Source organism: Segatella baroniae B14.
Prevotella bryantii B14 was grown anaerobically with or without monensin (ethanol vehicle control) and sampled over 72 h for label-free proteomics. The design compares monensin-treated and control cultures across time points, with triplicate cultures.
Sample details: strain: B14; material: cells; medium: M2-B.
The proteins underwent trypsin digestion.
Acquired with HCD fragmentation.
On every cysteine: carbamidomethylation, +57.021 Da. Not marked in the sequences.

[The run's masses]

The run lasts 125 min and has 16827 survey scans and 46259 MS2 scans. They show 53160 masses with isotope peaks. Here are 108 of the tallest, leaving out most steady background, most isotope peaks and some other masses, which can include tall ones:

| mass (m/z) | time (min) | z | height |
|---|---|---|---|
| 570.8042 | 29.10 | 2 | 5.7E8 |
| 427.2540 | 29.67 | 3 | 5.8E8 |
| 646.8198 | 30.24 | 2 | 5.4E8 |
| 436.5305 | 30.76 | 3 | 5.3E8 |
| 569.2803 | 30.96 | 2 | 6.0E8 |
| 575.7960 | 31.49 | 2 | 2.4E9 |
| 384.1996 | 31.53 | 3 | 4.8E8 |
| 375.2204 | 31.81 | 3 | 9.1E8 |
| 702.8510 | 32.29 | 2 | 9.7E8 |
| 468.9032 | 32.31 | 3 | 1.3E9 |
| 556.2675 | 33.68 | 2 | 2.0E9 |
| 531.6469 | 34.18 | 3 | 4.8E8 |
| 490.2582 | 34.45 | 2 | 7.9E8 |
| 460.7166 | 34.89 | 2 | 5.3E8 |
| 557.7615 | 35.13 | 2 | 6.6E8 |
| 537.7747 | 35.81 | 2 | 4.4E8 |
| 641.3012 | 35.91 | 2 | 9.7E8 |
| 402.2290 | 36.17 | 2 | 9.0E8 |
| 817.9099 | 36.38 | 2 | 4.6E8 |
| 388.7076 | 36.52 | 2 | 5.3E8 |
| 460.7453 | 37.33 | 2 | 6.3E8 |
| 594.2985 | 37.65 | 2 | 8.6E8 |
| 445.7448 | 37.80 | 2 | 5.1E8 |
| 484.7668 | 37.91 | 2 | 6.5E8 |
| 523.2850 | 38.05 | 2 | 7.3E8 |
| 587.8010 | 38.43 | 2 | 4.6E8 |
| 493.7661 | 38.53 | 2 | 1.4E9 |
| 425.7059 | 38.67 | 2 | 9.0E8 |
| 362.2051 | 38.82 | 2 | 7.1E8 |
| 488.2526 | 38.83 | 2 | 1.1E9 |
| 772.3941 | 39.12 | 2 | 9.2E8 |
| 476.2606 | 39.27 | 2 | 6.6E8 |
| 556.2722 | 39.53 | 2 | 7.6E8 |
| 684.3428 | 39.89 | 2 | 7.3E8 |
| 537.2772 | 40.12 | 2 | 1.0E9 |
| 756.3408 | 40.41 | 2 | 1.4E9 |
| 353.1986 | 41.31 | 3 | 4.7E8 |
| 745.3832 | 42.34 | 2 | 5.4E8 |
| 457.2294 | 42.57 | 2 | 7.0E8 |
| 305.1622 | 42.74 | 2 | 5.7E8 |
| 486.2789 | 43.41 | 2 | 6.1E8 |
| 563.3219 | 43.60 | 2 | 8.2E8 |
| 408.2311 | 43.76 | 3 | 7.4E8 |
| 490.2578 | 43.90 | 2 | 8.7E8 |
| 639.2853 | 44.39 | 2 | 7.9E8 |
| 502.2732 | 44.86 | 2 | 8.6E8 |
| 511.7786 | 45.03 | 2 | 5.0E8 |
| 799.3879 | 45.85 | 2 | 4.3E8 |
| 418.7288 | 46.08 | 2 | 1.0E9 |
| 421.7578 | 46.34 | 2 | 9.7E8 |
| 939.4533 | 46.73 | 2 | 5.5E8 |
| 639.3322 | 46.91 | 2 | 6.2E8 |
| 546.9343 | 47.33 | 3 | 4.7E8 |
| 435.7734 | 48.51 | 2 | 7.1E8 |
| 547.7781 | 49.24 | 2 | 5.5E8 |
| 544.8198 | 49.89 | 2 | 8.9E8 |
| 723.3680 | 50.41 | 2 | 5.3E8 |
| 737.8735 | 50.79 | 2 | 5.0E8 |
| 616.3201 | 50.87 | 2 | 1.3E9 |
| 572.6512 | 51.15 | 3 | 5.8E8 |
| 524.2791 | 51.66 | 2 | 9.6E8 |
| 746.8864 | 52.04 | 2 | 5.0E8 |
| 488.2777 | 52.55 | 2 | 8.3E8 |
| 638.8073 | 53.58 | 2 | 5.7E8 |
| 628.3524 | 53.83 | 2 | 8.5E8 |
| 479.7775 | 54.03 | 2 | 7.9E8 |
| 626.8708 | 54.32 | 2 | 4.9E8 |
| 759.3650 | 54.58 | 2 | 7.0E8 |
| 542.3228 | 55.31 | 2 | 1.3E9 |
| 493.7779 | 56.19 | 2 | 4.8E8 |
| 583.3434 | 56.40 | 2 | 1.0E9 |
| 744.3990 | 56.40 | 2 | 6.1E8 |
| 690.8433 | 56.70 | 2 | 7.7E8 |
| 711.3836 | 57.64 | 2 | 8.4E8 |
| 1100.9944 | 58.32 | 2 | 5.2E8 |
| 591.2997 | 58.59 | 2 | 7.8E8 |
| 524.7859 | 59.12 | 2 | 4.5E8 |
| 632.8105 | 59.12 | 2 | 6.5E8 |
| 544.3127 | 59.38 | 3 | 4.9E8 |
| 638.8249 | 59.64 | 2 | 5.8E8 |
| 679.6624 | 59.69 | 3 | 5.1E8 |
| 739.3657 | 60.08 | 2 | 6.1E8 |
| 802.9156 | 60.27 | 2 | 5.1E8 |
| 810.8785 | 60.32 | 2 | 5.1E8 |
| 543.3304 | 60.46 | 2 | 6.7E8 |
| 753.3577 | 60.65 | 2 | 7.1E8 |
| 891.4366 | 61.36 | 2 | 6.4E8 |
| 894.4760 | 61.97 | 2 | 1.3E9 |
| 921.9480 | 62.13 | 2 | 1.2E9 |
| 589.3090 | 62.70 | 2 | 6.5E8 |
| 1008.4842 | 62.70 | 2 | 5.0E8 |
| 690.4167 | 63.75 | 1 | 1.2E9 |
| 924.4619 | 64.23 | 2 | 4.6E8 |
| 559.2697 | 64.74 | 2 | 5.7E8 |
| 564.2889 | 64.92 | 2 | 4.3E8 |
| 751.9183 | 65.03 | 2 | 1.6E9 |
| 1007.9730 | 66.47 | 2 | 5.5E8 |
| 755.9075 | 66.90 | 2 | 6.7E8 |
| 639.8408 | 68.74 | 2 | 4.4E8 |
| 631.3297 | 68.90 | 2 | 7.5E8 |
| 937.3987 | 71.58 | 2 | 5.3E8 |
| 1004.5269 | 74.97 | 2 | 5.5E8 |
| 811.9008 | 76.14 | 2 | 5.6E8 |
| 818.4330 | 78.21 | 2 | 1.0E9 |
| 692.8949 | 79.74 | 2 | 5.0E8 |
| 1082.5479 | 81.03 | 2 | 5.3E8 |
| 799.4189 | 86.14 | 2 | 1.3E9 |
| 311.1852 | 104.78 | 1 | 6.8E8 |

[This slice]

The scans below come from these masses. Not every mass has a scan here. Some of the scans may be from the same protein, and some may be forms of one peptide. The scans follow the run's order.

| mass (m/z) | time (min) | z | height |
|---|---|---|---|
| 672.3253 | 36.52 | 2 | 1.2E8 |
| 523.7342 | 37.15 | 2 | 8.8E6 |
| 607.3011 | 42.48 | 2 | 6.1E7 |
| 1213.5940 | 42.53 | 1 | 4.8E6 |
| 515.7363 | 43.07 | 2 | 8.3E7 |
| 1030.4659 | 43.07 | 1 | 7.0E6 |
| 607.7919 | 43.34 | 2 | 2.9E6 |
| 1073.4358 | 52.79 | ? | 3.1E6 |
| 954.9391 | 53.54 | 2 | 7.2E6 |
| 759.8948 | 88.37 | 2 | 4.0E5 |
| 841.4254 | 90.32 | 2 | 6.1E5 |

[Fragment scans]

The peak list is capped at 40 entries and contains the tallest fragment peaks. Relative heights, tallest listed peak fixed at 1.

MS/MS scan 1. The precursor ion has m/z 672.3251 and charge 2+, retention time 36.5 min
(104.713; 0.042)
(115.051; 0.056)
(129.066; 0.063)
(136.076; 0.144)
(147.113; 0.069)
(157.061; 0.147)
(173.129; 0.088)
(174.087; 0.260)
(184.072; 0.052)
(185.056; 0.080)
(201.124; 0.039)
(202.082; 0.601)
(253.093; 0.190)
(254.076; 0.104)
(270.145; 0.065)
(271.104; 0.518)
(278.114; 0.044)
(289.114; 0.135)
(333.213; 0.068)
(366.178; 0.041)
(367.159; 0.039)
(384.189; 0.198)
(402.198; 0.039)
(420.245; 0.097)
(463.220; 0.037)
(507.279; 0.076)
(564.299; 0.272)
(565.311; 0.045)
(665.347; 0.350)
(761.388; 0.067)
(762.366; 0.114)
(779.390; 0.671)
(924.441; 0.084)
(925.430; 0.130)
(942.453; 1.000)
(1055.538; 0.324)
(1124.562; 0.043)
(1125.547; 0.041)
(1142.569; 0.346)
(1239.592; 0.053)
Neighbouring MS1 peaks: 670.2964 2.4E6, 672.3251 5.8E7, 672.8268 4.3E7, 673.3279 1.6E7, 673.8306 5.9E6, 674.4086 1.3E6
Marked peaks: 147.113 y1 +K | 333.213 y3 +SV | 420.245 y4 +S | 507.279 y5 +S | 564.299 y6 +G | 665.347 y7 +T | 779.390 y8 +N | 942.453 y9 +Y | 1055.538 y10 +L | 1142.569 y11 +S | 202.082 b2 +NS | 289.114 b3 +S | 402.198 b4 +L | 762.366 y8-NH3 | 924.441 y9-H2O | 925.430 y9-NH3 | 463.220 y9-NH3++ | 1124.562 y11-H2O | 1125.547 y11-NH3 | 184.072 b2-H2O | 185.056 b2-NH3 | 271.104 b3-H2O | 384.189 b4-H2O | 174.087 a2 | 173.129 internal-SL-CO | 201.124 internal-SL | 278.114 internal-YN | 136.076 Y immonium
Ranking: {"NSSLYNTGSSSVK": 0.99}

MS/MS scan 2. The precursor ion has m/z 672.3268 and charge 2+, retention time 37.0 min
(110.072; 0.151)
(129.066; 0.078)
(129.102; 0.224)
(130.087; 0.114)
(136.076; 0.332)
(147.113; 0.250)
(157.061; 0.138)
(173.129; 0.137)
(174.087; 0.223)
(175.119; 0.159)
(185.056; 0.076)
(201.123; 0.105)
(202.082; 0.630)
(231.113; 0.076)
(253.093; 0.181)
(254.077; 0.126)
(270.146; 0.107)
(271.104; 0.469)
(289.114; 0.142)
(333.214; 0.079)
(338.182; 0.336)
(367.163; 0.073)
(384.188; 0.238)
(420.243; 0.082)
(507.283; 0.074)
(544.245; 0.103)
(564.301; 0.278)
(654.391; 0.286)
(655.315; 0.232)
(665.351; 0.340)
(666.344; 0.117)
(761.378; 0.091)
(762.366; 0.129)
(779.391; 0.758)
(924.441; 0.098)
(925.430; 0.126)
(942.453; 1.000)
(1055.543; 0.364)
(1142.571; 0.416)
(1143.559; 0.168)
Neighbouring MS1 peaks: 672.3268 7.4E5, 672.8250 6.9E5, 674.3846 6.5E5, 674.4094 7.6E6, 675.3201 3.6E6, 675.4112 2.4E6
Same precursor as scan 1 and at about the same time. Shared peaks include that scan's y4, y5, y6, y7, y8, y9, y10 and y11.
Marked peaks: 147.113 y1 +K | 333.214 y3 +SV | 420.243 y4 +S | 507.283 y5 +S | 564.301 y6 +G | 665.351 y7 +T | 779.391 y8 +N | 942.453 y9 +Y | 1055.543 y10 +L | 1142.571 y11 +S | 202.082 b2 +NS | 289.114 b3 +S | 129.102 y1-H2O | 130.087 y1-NH3 | 761.378 y8-H2O | 762.366 y8-NH3 | 924.441 y9-H2O | 925.430 y9-NH3 | 185.056 b2-NH3 | 271.104 b3-H2O | 384.188 b4-H2O | 174.087 a2 | 173.129 internal-SL-CO | 201.123 internal-SL | 136.076 Y immonium
Ranking: {"NSSLYNTGSSSVK": 0.99}

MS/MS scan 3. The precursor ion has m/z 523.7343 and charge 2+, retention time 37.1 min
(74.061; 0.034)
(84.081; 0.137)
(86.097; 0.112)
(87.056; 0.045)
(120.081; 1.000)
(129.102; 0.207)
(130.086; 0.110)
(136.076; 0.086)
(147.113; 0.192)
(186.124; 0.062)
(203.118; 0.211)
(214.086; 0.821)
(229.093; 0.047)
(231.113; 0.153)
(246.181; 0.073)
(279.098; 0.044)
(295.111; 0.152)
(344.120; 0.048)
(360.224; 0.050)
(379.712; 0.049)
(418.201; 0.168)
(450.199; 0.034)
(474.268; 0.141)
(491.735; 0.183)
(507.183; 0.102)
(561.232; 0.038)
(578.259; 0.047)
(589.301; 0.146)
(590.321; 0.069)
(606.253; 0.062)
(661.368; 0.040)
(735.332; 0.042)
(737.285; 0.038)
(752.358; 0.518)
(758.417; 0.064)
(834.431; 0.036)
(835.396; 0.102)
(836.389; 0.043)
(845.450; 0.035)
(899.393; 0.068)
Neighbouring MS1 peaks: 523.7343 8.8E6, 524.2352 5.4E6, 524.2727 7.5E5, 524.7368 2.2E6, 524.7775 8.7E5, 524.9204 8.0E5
Marked peaks: 147.113 y1 +K | 246.181 y2 +V | 360.224 y3 +N | 474.268 y4 +N | 752.358 y6 +YD | 899.393 y7 +M(ox) | 450.199 y7++ | 295.111 b2 +FM(ox) | 129.102 y1-H2O | 130.086 y1-NH3 | 735.332 y6-NH3 | 835.396 y7-CH4SO | 418.201 y7-CH4SO++ | 231.113 b2-CH4SO | 737.285 b6-CH4SO | 491.735 precursor-CH4SO++ | 229.093 internal-NN | 279.098 internal-YD | 344.120 internal-DNN | 507.183 internal-YDNN | 84.081 K-NH3 immonium | 87.056 N immonium | 120.081 F immonium | 136.076 Y immonium
Ranking: {"FM(ox)YDNNVK": 0.99}

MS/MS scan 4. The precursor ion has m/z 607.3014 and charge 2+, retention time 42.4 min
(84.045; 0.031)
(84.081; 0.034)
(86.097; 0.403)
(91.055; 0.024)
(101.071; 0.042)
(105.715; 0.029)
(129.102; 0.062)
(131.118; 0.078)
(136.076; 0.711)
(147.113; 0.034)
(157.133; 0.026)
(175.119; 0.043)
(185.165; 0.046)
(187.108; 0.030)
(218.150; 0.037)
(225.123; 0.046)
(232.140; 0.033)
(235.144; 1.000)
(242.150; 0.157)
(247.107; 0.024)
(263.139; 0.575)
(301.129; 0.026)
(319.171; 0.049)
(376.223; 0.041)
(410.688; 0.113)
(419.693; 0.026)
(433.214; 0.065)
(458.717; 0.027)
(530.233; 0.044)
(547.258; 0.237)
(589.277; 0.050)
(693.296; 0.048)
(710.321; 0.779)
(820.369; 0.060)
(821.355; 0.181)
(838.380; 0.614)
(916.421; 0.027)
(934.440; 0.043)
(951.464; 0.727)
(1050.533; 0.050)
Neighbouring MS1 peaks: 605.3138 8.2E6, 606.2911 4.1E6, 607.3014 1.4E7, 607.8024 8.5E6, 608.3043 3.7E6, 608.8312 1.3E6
Marked peaks: 175.119 y1 +R | 232.140 y2 +G | 319.171 y3 +S | 433.214 y4 +N | 547.258 y5 +N | 710.321 y6 +Y | 838.380 y7 +Q | 419.693 y7++ | 951.464 y8 +I | 1050.533 y9 +V | 263.139 b2 +YV | 376.223 b3 +I | 530.233 y5-NH3 | 693.296 y6-NH3 | 820.369 y7-H2O | 821.355 y7-NH3 | 410.688 y7-H2O++ | 934.440 y8-NH3 | 235.144 a2 | 242.150 internal-IQ | 84.045 Q-NH3 immonium | 86.097 L/I immonium | 101.071 Q immonium | 136.076 Y immonium
Ranking: {"YVIQYNNSGR": 0.99}

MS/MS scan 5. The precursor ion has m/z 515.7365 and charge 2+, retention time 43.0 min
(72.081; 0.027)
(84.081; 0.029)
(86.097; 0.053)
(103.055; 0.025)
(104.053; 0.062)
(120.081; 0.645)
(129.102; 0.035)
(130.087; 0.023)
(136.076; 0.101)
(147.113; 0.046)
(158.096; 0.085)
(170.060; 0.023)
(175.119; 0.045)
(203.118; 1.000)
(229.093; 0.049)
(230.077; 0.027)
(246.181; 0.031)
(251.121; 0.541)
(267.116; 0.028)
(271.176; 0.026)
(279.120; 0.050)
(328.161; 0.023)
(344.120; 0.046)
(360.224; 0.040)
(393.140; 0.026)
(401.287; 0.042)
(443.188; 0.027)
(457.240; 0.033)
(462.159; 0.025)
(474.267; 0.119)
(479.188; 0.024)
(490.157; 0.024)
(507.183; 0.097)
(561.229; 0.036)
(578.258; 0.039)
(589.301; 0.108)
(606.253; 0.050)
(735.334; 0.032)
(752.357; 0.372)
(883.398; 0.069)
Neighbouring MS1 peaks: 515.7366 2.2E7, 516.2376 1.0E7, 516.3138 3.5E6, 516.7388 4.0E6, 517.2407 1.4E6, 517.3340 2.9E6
Against scan 3, the neutral mass is about 16.00 Da lighter. Recurring here: that scan's y1, y2, y3, y4 and y6. Moved by the same mass: scan 3's b2 to 279.120, y7 to 883.398.
Marked peaks: 147.113 y1 +K | 246.181 y2 +V | 360.224 y3 +N | 474.267 y4 +N | 752.357 y6 +YD | 883.398 y7 +M | 279.120 b2 +FM | 129.102 y1-H2O | 130.087 y1-NH3 | 457.240 y4-NH3 | 735.334 y6-NH3 | 251.121 a2 | 229.093 internal-NN | 230.077 internal-DN | 328.161 internal-NNV | 344.120 internal-DNN | 393.140 internal-YDN | 443.188 internal-DNNV | 507.183 internal-YDNN | 72.081 V immonium | 84.081 K-NH3 immonium | 104.053 M immonium | 120.081 F immonium | 136.076 Y immonium
Ranking: {"FMYDNNVK": 0.99}

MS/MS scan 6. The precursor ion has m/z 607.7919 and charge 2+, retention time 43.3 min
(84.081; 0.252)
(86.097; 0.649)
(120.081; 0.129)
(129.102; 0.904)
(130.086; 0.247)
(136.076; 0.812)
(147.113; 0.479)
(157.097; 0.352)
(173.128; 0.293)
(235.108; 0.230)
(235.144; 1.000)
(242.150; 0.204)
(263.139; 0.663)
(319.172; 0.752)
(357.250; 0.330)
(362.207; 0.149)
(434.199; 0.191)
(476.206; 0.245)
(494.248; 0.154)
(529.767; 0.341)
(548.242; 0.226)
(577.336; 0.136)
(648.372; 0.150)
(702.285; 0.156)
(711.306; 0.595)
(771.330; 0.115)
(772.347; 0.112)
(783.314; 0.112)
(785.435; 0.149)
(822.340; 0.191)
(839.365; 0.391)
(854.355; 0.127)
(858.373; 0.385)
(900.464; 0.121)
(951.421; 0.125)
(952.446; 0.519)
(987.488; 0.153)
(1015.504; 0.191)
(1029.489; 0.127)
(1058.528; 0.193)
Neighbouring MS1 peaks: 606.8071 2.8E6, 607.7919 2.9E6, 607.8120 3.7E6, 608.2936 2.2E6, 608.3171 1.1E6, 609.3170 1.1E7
Relative to scan 4, this peptide measures about 0.98 Da heavier. Recurring here: that scan's b2 and y3. Moved by the same mass: scan 4's y4 to 434.199, y5 to 548.242, y6 to 711.306, y7 to 839.365, y8 to 952.446.
Marked peaks: 319.172 y3 +SGR | 434.199 y4 +N(deam) | 548.242 y5 +N | 711.306 y6 +Y | 839.365 y7 +Q | 952.446 y8 +I | 263.139 b2 +YV | 822.340 y7-NH3 | 235.144 a2 | 242.150 internal-IQ | 86.097 L/I immonium | 136.076 Y immonium
Ranking: {"YVIQYNN(deam)SGR": 0.98}

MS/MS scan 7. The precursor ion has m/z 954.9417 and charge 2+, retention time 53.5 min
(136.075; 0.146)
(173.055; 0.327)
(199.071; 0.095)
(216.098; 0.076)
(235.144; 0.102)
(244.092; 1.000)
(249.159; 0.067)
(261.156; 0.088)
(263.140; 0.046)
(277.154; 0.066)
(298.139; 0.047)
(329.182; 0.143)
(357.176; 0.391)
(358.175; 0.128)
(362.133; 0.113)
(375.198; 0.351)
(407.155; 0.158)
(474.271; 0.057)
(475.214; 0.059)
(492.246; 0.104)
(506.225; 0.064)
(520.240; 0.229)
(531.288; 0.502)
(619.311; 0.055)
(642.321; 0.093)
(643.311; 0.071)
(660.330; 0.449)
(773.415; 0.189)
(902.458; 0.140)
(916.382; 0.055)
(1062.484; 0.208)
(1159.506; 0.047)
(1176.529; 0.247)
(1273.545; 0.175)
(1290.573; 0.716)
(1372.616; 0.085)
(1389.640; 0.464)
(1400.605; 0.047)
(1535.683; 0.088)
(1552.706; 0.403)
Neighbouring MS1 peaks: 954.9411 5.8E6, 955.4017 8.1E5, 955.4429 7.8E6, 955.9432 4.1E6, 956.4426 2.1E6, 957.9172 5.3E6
Marked peaks: 261.156 y2 +NK | 375.198 y3 +N | 474.271 y4 +V | 531.288 y5 +G | 660.330 y6 +E | 773.415 y7 +I | 902.458 y8 +E | 1062.484 y9 +C | 1176.529 y10 +N | 1290.573 y11 +N | 1389.640 y12 +V | 1552.706 y13 +Y | 173.055 b2 +DG | 244.092 b3 +A | 357.176 b4 +I | 520.240 b5 +Y | 619.311 b6 +V | 358.175 y3-NH3 | 642.321 y6-H2O | 1159.506 y10-NH3 | 1273.545 y11-NH3 | 1372.616 y12-NH3 | 1535.683 y13-NH3 | 216.098 a3 | 329.182 a4 | 492.246 a5 | 235.144 internal-YV-CO | 249.159 internal-IY-CO | 263.140 internal-YV | 277.154 internal-IY | 136.075 Y immonium
Ranking: {"DGAIYVNNCEIEGVNNK": 0.99}

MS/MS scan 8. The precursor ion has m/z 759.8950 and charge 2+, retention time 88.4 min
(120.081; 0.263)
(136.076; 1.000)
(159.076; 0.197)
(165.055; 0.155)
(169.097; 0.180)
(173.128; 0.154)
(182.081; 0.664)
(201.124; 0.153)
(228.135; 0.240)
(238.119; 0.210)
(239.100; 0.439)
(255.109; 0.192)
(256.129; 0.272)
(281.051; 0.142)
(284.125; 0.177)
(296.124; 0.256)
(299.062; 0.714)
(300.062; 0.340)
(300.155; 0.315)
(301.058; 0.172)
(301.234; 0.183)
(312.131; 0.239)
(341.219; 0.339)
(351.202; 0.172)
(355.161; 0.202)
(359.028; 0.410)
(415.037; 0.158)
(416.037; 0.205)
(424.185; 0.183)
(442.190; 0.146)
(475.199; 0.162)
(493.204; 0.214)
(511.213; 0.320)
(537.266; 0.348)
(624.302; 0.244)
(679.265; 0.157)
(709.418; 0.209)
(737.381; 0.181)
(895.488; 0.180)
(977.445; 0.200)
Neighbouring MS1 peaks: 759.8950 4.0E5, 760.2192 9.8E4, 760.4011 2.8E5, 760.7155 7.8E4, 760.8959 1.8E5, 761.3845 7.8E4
Marked peaks: 182.081 y1 +Y | 239.100 y2 +G | 296.124 y3 +G | 511.213 y6 +GGT | 624.302 y7 +L | 737.381 y8 +L | 284.125 b3 +DAP | 355.161 b4 +A | 442.190 b5 +S | 895.488 b9 | 493.204 y6-H2O | 424.185 b5-H2O | 537.266 b6-H2O | 159.076 a2 | 256.129 a3 | 169.097 internal-AP | 173.128 internal-SI-CO | 201.124 internal-SI | 228.135 internal-LN | 341.219 internal-ILN | 136.076 Y immonium
Ranking: {"DAPASILNLLGGTGGY": 0.99}

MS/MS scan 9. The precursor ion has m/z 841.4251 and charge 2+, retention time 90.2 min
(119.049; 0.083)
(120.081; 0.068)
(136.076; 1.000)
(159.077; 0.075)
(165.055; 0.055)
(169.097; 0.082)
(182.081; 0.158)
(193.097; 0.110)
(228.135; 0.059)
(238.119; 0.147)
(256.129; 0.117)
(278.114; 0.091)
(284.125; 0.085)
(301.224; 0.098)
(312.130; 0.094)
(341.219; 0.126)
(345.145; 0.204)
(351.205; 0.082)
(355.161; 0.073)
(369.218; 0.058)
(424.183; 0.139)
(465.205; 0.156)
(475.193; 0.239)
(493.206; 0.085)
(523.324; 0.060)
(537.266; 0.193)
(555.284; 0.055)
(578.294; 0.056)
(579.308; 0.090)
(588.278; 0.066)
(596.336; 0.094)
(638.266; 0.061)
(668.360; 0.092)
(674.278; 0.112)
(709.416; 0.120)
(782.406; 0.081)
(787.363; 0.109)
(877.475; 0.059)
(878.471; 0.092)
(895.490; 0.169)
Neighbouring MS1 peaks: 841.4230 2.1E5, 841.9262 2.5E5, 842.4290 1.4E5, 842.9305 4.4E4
Against scan 8, the neutral mass is about 163.06 Da heavier. Shared peaks include that scan's b3, b4, b9 and y1. Shifted by that mass: that scan's y6 to 674.278 (y7 here), y7 to 787.363 (y8 here).
Marked peaks: 182.081 y1 +Y | 345.145 y2 +Y | 674.278 y7 | 787.363 y8 +L | 284.125 b3 +DAP | 355.161 b4 +A | 555.284 b6 +SI | 668.360 b7 +L | 782.406 b8 +N | 895.490 b9 +L | 424.183 b5-H2O | 537.266 b6-H2O | 877.475 b9-H2O | 878.471 b9-NH3 | 159.077 a2 | 256.129 a3 | 169.097 internal-AP | 228.135 internal-LN | 278.114 internal-GGY | 341.219 internal-ILN | 136.076 Y immonium
Ranking: {"DAPASILNLLGGTGGYY": 0.99}

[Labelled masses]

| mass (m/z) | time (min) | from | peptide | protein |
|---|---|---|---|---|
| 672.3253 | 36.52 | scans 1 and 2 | NSSLYNTGSSSVK | Putative lipoprotein (D8DYY9) |
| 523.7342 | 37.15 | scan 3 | FM(ox)YDNNVK | Putative lipoprotein (D8DYY9) |
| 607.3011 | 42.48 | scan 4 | YVIQYNNSGR | Putative lipoprotein (D8DYY9) |
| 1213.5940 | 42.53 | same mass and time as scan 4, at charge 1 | YVIQYNNSGR | Putative lipoprotein (D8DYY9) |
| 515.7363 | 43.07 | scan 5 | FMYDNNVK | Putative lipoprotein (D8DYY9) |
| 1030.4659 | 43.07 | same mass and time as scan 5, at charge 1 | FMYDNNVK | Putative lipoprotein (D8DYY9) |
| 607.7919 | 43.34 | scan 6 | YVIQYNN(deam)SGR | Putative lipoprotein (D8DYY9) |
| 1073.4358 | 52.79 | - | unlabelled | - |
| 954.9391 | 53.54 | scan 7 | DGAIYVNNCEIEGVNNK | Putative lipoprotein (D8DYY9) |
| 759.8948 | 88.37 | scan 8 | DAPASILNLLGGTGGY | Putative lipoprotein (D8DYY9) |
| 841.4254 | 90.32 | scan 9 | DAPASILNLLGGTGGYY | Putative lipoprotein (D8DYY9) |

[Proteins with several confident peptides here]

- Scans 1, 2, 3, 4, 5, 6, 7, 8 and 9: 6 peptides of Putative lipoprotein (PBR_1238, D8DYY9, Segatella baroniae). These scans cover residues 246-262, 266-290 and 332-354 of its 495 residues.